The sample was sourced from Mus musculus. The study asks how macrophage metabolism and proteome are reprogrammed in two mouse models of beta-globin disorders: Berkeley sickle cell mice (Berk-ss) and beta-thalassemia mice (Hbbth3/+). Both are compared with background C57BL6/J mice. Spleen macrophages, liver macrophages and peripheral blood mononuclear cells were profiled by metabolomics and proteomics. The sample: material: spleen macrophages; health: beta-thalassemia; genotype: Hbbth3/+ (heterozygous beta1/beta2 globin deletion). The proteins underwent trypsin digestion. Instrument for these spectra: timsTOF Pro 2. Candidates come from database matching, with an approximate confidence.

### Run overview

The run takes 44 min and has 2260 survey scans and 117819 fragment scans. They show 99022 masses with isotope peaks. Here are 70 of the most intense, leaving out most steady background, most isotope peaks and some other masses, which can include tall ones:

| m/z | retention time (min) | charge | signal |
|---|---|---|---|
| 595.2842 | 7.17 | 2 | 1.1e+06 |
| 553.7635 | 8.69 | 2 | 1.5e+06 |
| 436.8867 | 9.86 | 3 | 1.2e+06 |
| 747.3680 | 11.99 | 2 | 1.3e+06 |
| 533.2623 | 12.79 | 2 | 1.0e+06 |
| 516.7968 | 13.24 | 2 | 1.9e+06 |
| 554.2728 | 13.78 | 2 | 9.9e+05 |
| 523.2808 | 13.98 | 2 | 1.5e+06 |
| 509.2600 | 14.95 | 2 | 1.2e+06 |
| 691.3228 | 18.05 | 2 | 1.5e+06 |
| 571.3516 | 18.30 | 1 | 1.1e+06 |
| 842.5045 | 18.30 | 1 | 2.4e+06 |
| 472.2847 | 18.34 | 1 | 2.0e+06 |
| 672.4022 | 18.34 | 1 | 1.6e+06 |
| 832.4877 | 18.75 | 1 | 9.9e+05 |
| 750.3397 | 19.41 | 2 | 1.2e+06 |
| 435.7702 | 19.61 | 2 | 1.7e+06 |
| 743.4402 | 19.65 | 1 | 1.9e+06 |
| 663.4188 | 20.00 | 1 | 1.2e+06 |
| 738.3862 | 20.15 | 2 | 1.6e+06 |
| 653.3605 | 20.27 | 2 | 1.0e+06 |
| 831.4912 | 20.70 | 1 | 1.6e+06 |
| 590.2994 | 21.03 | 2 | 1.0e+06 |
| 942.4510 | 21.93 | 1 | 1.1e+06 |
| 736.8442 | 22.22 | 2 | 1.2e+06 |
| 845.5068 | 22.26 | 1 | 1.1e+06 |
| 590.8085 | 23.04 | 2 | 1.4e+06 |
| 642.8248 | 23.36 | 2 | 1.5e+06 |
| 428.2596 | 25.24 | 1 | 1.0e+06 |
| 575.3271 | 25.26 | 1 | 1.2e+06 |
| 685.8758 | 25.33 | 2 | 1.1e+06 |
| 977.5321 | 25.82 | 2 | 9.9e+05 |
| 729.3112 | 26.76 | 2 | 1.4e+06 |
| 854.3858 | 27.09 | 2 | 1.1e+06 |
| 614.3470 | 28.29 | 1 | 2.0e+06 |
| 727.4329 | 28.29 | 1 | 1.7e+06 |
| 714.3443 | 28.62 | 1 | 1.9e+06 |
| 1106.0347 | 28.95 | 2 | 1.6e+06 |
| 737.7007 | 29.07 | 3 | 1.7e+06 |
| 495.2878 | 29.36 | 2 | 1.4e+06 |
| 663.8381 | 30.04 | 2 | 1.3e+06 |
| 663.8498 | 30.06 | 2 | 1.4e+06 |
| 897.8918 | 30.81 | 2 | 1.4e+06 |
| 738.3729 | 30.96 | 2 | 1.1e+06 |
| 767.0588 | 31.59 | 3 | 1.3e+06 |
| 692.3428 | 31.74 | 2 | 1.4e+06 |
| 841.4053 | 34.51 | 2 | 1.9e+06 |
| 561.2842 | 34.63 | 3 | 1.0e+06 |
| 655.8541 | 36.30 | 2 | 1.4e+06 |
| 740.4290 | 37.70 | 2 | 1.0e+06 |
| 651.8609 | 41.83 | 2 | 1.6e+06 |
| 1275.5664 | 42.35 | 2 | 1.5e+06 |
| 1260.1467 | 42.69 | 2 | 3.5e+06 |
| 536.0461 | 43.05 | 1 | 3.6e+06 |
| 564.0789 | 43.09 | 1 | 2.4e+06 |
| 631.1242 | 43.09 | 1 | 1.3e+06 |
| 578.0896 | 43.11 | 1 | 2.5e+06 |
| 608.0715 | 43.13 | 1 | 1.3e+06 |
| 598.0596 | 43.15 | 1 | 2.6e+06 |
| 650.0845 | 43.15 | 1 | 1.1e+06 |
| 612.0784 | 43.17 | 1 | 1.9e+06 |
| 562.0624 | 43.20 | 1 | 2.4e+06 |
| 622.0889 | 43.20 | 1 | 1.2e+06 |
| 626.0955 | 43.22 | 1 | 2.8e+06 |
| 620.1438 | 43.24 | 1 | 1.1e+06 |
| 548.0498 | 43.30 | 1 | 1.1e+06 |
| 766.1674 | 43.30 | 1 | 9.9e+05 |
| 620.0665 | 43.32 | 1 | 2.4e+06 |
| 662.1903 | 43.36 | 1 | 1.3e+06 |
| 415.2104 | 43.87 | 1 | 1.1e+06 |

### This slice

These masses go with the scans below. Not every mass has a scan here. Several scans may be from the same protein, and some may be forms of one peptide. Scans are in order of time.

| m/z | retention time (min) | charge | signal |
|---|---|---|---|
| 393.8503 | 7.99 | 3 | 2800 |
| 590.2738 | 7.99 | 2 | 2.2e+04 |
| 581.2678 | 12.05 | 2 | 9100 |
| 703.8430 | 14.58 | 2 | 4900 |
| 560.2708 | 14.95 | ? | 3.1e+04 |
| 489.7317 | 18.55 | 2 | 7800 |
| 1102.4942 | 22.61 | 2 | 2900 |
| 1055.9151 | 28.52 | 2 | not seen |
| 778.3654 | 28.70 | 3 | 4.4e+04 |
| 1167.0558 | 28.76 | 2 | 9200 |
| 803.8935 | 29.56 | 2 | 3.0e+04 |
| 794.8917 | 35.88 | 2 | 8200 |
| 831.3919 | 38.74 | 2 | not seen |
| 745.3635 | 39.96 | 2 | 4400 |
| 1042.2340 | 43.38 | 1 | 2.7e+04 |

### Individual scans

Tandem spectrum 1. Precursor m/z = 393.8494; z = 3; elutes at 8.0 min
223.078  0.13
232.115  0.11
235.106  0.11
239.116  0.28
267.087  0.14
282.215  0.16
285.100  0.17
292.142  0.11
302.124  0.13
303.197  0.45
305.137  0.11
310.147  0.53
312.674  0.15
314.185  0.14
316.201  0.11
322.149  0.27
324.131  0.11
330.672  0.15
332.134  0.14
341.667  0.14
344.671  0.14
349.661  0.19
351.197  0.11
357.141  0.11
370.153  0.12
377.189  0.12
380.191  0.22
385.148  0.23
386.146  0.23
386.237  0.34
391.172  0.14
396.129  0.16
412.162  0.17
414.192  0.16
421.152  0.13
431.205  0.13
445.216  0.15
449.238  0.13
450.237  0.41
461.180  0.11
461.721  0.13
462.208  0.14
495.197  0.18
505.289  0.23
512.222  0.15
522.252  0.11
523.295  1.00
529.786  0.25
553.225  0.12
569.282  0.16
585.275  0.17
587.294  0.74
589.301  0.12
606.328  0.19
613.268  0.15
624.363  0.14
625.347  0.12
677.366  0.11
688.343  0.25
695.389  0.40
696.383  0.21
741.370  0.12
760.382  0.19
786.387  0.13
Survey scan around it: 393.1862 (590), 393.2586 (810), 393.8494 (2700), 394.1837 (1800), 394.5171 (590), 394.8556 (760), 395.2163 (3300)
Peptide call: EAGYATHM(ox)VGK
Posterior probability: 99%
From: Arylsulfatase B (Arsb, P50429)
Explained peaks: y5-CH4SO = 523.295; y5 = 587.294; y3 = 303.197; y4 = 450.237; y4-CH4SO = 386.237; y6 = 688.343; y7 2+ = 380.191; y6-CH4SO 2+ = 312.674; y6 2+ = 344.671; y8 2+ = 461.721; y7-H2O = 741.370

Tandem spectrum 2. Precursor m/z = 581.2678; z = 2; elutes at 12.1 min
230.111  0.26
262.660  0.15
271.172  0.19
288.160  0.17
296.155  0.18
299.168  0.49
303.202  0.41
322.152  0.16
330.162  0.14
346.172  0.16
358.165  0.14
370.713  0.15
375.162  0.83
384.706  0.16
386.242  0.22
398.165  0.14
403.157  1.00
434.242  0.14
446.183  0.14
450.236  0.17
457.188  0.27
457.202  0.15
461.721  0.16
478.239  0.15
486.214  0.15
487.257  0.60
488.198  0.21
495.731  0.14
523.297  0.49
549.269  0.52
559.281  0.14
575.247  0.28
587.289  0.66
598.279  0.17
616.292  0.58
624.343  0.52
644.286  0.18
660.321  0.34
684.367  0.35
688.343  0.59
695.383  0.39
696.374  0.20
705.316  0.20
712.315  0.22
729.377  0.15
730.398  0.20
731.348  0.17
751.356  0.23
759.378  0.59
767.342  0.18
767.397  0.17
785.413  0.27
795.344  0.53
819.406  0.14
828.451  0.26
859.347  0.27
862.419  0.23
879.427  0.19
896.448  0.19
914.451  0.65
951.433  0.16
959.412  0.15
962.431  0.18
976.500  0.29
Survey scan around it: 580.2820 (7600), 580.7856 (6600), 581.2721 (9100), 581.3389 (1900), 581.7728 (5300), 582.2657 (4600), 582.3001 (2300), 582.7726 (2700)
Peptide call: (pyro)-EAGYATHM(ox)VGK
Posterior probability: 50%
From: Arylsulfatase B (Arsb, P50429), if the peptide is right
Explained peaks: b4 = 403.157; a4 = 375.162; y5 = 587.289; y6 = 688.343; y7 = 759.378; b8-CH4SO = 795.344; precursor-CH4SO 2+ = 549.269; y6-CH4SO = 624.343; y5-CH4SO = 523.297; y3 = 303.202; y7-CH4SO = 695.383; b6 = 575.247; internal ATHM(ox) = 457.188; b8 = 859.347; b7 = 712.315; y9-NH3 = 962.431; y4 = 450.236; b10-CH4SO = 951.433; y8 2+ = 461.721

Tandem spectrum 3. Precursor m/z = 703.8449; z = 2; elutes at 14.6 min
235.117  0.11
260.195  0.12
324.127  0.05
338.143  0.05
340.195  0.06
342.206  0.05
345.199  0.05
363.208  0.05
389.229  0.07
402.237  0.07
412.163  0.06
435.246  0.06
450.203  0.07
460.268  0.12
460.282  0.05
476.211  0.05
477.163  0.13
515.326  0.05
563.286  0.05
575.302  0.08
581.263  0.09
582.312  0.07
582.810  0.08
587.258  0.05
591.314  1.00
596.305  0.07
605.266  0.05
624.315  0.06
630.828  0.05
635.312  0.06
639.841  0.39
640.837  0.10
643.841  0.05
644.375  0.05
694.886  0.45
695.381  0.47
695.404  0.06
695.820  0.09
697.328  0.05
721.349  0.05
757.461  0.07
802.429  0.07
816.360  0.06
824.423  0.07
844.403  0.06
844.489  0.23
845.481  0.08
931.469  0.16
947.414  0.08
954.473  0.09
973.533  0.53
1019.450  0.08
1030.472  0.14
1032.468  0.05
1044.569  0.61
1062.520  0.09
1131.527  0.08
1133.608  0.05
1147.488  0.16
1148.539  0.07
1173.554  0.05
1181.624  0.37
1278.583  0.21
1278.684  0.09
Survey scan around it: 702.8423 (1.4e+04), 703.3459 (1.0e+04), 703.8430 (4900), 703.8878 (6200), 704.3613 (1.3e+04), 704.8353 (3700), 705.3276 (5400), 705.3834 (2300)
Peptide call: KSEMEVQDAELK
Posterior probability: 90%
From: Proliferation-associated protein 2G4 (Pa2g4, P50580)
Explained peaks: y11 = 1278.583; b10 = 1147.488; y8 = 931.469; y2 = 260.195; y9 = 1062.520; b8 = 947.414; y5 = 575.302; y7 = 802.429; b4 = 476.211; b5-H2O = 587.258; b5 = 605.266; y4 = 460.282; y10-H2O = 1173.554

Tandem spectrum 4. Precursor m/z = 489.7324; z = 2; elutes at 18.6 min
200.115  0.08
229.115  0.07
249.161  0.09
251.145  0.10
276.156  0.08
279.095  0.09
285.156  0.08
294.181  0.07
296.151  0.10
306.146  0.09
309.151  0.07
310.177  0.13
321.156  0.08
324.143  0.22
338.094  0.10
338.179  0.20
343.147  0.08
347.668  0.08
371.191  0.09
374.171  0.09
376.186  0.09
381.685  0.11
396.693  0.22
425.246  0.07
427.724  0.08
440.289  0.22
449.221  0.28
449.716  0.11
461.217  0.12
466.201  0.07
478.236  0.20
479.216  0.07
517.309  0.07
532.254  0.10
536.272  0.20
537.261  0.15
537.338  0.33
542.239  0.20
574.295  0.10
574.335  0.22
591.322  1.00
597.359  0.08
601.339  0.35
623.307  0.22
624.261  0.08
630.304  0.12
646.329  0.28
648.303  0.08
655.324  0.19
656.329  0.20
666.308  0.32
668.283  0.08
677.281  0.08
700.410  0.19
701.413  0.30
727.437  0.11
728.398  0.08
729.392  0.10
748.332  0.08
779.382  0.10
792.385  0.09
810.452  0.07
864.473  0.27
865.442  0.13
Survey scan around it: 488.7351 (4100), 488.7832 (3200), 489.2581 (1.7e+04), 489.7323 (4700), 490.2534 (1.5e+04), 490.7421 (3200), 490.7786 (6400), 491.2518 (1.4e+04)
Peptide call: WHLGM(ox)YR
Posterior probability: 90%
From: Arylsulfatase B (Arsb, P50429)
Explained peaks: y5-CH4SO = 591.322; y6 2+ = 396.693; b2 = 324.143; y4-CH4SO = 478.236; y2 = 338.179; y4 = 542.239; y5 = 655.324; a2 = 296.151; y6 = 792.385; y2-NH3 = 321.156

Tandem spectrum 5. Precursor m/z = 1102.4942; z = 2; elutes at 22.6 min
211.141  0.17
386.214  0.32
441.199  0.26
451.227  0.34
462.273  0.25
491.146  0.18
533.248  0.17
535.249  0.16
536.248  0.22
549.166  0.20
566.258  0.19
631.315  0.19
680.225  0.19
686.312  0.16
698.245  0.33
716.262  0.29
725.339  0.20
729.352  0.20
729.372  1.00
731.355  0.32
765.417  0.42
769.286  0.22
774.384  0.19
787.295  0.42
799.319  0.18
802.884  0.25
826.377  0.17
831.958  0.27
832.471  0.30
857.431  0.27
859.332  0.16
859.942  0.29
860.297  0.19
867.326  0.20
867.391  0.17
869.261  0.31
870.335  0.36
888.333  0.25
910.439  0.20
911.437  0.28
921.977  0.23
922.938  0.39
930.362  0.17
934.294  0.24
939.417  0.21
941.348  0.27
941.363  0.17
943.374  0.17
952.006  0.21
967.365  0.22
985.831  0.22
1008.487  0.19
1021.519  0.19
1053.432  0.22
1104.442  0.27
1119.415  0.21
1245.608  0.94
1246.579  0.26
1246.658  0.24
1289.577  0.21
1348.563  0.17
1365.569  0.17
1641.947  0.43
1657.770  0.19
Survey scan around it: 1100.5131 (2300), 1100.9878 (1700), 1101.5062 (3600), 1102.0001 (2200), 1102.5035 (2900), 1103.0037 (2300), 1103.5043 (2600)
Peptide call: (ac)-M(ox)EGDGPAATAPQYQPVC(cam)PTR
Posterior probability: 90%
From: Protein N-terminal glutamine amidohydrolase (Ntaq1, Q80WB5)
Explained peaks: y6 = 729.372; y10 = 1245.608; b8 = 787.295; b9-H2O = 870.335; b7-H2O = 698.245; b7 = 716.262; y7 = 857.431; b8-H2O = 769.286; b4 = 491.146; b10-H2O = 941.363; y4 = 533.248

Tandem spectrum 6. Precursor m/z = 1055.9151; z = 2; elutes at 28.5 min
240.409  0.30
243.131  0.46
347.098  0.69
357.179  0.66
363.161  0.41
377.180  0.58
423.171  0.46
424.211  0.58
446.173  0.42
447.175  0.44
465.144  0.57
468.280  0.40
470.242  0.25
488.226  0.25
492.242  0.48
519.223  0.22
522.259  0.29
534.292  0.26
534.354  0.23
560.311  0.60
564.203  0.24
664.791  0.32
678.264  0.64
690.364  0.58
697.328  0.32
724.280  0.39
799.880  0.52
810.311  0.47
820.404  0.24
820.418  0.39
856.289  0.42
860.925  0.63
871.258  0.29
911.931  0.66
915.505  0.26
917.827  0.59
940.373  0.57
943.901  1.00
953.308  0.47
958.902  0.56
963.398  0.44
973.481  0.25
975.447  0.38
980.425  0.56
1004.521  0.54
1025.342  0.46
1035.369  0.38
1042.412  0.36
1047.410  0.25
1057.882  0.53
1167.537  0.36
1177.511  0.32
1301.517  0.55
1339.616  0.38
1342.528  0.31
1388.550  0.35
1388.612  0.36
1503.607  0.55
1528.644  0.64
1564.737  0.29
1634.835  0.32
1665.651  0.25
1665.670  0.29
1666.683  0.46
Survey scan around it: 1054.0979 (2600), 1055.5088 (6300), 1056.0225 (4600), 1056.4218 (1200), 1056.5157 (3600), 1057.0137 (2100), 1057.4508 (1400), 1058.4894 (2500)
Peptide call: DAC(cam)VYNSC(cam)YC(cam)EENIWK
Posterior probability: 90%
From: Protein N-terminal glutamine amidohydrolase (Ntaq1, Q80WB5)
Explained peaks: b3 = 347.098; y4 = 560.311; y9 = 1301.517; b7 = 810.311; b8-NH3 = 953.308; y12 iso1 = 1666.683; b4 = 446.173; y10 = 1388.550; y12 = 1665.670; precursor-NH3 2+ = 1047.410

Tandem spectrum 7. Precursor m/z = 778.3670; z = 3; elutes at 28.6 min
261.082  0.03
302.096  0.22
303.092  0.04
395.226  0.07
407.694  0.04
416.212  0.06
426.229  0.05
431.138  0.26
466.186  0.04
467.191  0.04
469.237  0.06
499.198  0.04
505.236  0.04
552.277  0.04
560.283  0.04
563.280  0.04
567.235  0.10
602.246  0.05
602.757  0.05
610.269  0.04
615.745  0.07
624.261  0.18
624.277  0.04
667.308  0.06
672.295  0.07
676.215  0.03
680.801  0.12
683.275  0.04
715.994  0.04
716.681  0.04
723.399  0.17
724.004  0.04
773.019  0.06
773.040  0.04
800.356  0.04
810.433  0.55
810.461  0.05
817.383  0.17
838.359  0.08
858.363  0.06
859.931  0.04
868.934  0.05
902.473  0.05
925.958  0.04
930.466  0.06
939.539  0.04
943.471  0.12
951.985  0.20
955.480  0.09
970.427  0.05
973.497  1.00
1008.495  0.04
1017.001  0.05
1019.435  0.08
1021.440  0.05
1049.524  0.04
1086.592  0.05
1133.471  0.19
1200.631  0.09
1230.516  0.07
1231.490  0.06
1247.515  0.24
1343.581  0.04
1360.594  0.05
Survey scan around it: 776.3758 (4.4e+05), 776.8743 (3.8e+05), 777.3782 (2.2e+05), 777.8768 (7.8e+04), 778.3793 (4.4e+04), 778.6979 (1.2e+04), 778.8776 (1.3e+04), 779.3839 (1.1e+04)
Peptide call: DGEEPAKEYNNIYSTNIFTK
Posterior probability: 90%
From: Arylsulfatase B (Arsb, P50429)
Explained peaks: y8 = 973.497; y7 = 810.433; b4 = 431.138; b11 = 1247.515; b3 = 302.096; y16 2+ = 951.985; b10 = 1133.471; b11 2+ = 624.261; y6 = 723.399; y16-NH3 2+ = 943.471; b12 2+ = 680.801; b10 2+ = 567.235; y10 = 1200.631; y8-H2O = 955.480; b9 = 1019.435; b8-H2O = 838.359; b12-NH3 2+ = 672.295; y3 = 395.226; b11-NH3 2+ = 615.745; internal STNI = 416.212; y9 = 1086.592; b12 = 1360.594; b12-NH3 = 1343.581; internal YNNI = 505.236

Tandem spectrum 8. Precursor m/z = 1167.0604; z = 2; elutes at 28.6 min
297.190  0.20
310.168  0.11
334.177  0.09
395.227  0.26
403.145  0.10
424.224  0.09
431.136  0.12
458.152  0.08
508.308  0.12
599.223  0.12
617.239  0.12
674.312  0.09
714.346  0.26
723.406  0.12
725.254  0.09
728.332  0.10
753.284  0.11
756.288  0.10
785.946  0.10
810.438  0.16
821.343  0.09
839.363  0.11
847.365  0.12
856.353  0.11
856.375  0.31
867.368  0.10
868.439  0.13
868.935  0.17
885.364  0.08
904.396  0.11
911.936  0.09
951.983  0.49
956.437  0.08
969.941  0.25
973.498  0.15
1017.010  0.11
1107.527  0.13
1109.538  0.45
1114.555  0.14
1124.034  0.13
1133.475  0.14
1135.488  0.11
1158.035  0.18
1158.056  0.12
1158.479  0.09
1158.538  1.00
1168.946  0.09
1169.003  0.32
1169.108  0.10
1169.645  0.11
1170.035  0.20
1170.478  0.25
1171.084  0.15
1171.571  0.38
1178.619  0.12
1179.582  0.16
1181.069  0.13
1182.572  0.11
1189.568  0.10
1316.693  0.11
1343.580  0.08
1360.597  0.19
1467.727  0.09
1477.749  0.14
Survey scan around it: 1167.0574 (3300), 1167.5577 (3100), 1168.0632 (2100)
The same neutral mass as scan 7, at another charge and at about the same time. Shared peaks include scan 7's b4, b10, b12, y3, y6, y7, y8 and y16 2+.
Peptide call: DGEEPAKEYNNIYSTNIFTK
Posterior probability: 99%
From: Arylsulfatase B (Arsb, P50429)
Explained peaks: precursor-NH3 2+ = 1158.538; y16 2+ = 951.983; y19 2+ = 1109.538; b8 = 856.375; y3 = 395.227; b17 2+ = 969.941; internal PAK = 297.190; b12 = 1360.597; precursor-H2O 2+ = 1158.035; y7 = 810.438; y8 = 973.498; b10 = 1133.475; y12 = 1477.749; y4 = 508.308; b15-H2O 2+ = 847.365; b4 = 431.136; y6 = 723.406; b6 = 599.223; b16-H2O 2+ = 904.396; a4 = 403.145; b12-NH3 = 1343.580

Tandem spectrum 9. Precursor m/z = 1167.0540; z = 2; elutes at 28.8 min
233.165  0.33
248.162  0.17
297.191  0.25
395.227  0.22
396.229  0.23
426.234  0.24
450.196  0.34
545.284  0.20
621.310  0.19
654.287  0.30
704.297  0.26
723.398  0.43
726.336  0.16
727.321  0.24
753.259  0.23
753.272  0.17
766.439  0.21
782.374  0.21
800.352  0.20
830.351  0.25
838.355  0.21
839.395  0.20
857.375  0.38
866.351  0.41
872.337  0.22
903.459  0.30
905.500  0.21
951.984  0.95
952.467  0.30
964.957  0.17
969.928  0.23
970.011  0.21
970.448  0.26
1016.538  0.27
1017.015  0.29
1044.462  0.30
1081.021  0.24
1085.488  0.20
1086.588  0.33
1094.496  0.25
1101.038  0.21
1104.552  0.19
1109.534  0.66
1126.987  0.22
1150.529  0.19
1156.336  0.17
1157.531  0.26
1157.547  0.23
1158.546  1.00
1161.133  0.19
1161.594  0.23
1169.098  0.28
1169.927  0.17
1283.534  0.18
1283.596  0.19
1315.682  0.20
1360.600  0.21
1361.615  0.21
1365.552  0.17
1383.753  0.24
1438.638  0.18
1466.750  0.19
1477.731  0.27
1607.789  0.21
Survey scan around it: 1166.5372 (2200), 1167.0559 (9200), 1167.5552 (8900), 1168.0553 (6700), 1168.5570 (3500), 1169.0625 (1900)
The same precursor as scan 8 and at about the same time. The peaks in common include that scan's b12, b17 2+, y3, y6, y12, y16 2+ and y19 2+.
Peptide call: DGEEPAKEYNNIYSTNIFTK
Posterior probability: 99%
From: Arylsulfatase B (Arsb, P50429)
Explained peaks: precursor-NH3 2+ = 1158.546; y16 2+ = 951.984; y19 2+ = 1109.534; y6 = 723.398; y9 = 1086.588; y15 2+ = 903.459; y12 = 1477.731; internal PAK = 297.191; internal EPAK = 426.234; b7 = 727.321; y18 2+ = 1081.021; b17 2+ = 969.928; y3 = 395.227; b12 iso1 = 1361.615; y19-NH3 2+ = 1101.038; b8-H2O = 838.355; b12 = 1360.600; b19-NH3 2+ = 1085.488; y2 = 248.162

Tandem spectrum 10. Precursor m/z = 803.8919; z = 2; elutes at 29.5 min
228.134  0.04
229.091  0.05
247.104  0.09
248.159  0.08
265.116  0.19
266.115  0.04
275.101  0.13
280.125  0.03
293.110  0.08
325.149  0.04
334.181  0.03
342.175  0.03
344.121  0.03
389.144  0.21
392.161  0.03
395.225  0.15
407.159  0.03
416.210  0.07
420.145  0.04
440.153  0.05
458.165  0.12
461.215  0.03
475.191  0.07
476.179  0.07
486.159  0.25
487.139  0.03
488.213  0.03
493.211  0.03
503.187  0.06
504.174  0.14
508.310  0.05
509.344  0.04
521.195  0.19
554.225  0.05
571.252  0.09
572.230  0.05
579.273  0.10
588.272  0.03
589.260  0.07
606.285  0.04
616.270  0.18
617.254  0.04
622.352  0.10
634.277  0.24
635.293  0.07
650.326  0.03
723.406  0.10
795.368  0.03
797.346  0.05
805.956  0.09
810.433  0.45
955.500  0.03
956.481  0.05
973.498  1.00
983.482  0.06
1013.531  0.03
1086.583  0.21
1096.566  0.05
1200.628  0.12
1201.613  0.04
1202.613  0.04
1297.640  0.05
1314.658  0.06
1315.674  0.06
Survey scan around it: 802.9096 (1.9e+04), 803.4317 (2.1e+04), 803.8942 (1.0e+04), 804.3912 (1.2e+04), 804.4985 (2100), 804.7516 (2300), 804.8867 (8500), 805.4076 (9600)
Against scan 7, the neutral mass is about 726.31 Da lighter. Recurring here: that scan's y3, y6, y7, y8, y9 and y10. Moved by the same mass: that scan's b10 to 407.159 (b3 here), b11 to 521.195 (b4 here), b12 to 634.277 (b5 here).
Peptide call: EYNNIYSTNIFTK
Posterior probability: 99%
From: Arylsulfatase B (Arsb, P50429)
Explained peaks: y8 = 973.498; y7 = 810.433; b5 = 634.277; b3-H2O = 389.144; y9 = 1086.583; a2 = 265.116; b4 = 521.195; b5-H2O = 616.270; y3 = 395.225; b4-NH3 = 504.174; b2-H2O = 275.101; y10 = 1200.628; y5 = 622.352; y6 = 723.406; y2 = 248.159; b2 = 293.110; internal STNI = 416.210; b4-H2O = 503.187; y11 = 1314.658; y8-NH3 = 956.481; internal NN = 229.091; y11-NH3 = 1297.640; y4 = 508.310; b6 = 797.346; internal NI = 228.134; a5 = 606.285; b5-NH3 = 617.254; b3 = 407.159; y8-H2O = 955.500; internal NNI = 342.175; precursor-NH3 2+ = 795.368

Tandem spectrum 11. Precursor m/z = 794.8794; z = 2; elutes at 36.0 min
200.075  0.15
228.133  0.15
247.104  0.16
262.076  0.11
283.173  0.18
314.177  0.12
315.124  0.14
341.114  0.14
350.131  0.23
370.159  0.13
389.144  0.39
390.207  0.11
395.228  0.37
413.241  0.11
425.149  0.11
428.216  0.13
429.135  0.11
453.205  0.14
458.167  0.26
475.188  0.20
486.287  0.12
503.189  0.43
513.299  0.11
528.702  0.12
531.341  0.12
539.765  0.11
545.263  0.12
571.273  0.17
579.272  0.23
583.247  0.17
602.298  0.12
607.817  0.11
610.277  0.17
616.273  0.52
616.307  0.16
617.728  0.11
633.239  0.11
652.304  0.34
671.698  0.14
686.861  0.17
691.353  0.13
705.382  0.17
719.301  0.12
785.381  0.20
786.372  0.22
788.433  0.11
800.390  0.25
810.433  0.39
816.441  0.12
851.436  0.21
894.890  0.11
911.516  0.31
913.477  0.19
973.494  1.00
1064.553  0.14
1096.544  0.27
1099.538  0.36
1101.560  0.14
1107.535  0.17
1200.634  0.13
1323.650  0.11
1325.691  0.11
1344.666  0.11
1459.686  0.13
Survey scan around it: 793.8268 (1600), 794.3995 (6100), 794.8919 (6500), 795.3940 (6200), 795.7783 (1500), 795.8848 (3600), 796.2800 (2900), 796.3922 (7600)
Peptide call: (pyro)-EYNNIYSTNIFTK
Posterior probability: 40%
From: Arylsulfatase B (Arsb, P50429), if the peptide is right
Explained peaks: y8 = 973.494; b5 = 616.273; b4 = 503.189; y7 = 810.433; b3 = 389.144; y3 = 395.228; precursor-NH3 2+ = 786.372; y6-H2O = 705.382; a2 = 247.104; y10 = 1200.634

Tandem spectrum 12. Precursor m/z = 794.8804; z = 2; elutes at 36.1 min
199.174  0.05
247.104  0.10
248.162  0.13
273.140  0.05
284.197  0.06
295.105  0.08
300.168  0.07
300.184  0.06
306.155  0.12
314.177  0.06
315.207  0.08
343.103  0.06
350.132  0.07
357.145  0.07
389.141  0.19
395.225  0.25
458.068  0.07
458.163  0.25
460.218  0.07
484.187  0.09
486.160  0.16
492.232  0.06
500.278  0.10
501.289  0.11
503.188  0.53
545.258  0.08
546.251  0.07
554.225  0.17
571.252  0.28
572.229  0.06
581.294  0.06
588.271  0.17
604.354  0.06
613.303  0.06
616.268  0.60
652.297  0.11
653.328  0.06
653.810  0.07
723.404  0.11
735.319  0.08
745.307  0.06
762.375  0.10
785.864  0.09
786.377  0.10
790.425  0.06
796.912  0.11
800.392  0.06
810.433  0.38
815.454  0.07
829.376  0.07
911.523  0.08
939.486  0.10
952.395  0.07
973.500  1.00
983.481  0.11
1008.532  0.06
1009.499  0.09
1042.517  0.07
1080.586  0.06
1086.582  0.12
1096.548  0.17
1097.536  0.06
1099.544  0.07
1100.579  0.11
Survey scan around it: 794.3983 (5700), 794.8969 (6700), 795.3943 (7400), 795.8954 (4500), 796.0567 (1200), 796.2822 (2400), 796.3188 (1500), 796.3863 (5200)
Against scan 10, this peptide measures about 18.02 Da lighter. The peaks in common include that scan's y2, y3, y6, y7, y8 and y9. Shifted by that mass: that scan's b3 to 389.141, b5 to 616.268.
Peptide call: (pyro)-EYNNIYSTNIFTK
Posterior probability: 75%
From: Arylsulfatase B (Arsb, P50429), if the peptide is right
Explained peaks: y8 = 973.500; b5 = 616.268; b4 = 503.188; y7 = 810.433; y3 = 395.225; b3 = 389.141; b4-NH3 = 486.160; y2 = 248.162; y9 = 1086.582; y6 = 723.404; a2 = 247.104; precursor-NH3 2+ = 786.377; y5-H2O = 604.354

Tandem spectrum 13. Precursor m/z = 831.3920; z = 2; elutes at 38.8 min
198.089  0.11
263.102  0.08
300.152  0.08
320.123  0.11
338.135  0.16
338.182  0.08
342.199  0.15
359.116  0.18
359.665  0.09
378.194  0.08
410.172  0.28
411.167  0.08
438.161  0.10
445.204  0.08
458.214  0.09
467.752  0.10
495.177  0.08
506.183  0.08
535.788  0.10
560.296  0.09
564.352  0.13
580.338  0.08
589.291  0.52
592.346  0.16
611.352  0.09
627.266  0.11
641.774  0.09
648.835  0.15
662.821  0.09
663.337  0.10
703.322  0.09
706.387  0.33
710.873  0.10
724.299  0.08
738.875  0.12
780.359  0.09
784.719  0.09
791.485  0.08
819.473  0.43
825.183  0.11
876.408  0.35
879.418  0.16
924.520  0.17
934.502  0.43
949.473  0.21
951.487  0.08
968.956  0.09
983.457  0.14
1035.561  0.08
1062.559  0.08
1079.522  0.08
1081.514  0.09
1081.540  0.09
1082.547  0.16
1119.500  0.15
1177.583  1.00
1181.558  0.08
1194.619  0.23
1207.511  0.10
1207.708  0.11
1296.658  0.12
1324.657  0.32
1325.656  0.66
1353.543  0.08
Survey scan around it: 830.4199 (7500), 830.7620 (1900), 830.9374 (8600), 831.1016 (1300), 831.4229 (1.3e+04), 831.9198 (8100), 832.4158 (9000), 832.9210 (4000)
Peptide call: VELLHNIDQDFFDG
Posterior probability: 99%
From: Arylsulfatase B (Arsb, P50429)
Explained peaks: b10 = 1177.583; b10 2+ = 589.291; b7 = 819.473; b8 = 934.502; b6 = 706.387; b11 = 1324.657; internal DFF = 410.172; y3 = 338.135; b5 = 592.346; b3 = 342.199; a5 = 564.352; a11 = 1296.658; y3-H2O = 320.123; y10 = 1207.511; b8 2+ = 467.752; b11 2+ = 662.821; b9 = 1062.559

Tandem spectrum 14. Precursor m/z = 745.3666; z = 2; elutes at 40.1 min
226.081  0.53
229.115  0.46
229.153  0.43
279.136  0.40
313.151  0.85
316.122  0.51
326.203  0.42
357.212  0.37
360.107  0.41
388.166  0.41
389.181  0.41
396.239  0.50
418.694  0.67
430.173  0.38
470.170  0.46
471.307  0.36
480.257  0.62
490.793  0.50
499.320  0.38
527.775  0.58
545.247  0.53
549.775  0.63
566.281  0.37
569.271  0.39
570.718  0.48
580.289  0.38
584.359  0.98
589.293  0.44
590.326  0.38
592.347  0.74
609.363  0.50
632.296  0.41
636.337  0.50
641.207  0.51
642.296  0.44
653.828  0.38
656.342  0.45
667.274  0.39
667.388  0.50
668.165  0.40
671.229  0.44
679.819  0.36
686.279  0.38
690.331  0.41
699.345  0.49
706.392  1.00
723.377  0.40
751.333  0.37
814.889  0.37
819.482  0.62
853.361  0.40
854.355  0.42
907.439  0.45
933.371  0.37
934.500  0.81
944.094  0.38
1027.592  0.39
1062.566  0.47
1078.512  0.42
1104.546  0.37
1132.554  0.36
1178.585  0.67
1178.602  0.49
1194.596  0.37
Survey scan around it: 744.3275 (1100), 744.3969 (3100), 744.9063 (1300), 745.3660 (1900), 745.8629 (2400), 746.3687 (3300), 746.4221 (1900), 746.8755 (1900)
Relative to scan 13, this peptide measures about 172.05 Da lighter. Recurring here: that scan's b5, b6, b7, b8, b9 and b10 2+.
Peptide call: VELLHNIDQDFF
Posterior probability: 99%
From: Arylsulfatase B (Arsb, P50429)
Explained peaks: b6 = 706.392; y2 = 313.151; b8 = 934.500; b5 = 592.347; b7 = 819.482; b9 = 1062.566; b2 = 229.115; b10 2+ = 589.293; b10-H2O 2+ = 580.289; b11-H2O 2+ = 653.828

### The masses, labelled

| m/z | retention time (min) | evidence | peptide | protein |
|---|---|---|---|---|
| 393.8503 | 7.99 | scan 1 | EAGYATHM(ox)VGK | Arsb |
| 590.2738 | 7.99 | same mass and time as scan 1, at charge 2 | EAGYATHM(ox)VGK | Arsb |
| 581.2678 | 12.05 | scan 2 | (pyro)-EAGYATHM(ox)VGK (only a guess) | Arsb, if the peptide is right |
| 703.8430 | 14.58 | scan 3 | KSEMEVQDAELK | Pa2g4 |
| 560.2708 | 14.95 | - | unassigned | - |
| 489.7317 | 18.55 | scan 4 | WHLGM(ox)YR | Arsb |
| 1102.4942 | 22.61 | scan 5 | (ac)-M(ox)EGDGPAATAPQYQPVC(cam)PTR | Ntaq1 |
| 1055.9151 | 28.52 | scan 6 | DAC(cam)VYNSC(cam)YC(cam)EENIWK | Ntaq1 |
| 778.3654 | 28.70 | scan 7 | DGEEPAKEYNNIYSTNIFTK | Arsb |
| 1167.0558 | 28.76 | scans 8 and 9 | DGEEPAKEYNNIYSTNIFTK | Arsb |
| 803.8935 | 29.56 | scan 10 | EYNNIYSTNIFTK | Arsb |
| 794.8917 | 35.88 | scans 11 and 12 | (pyro)-EYNNIYSTNIFTK (uncertain) | Arsb, if the peptide is right |
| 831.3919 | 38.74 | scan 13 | VELLHNIDQDFFDG | Arsb |
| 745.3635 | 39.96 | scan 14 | VELLHNIDQDFF | Arsb |
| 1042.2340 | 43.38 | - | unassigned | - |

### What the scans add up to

- Scans 1, 4, 7, 8, 9, 10, 13 and 14: 6 peptides of Arylsulfatase B (Arsb, P50429). These scans cover residues 136-153, 199-218 and 390-403 of its 534 residues. Scans 2, 11 and 12 may belong here too.
- Scans 5 and 6: 2 peptides of Protein N-terminal glutamine amidohydrolase (Ntaq1, Q80WB5). These scans cover residues 1-36 of its 209 residues.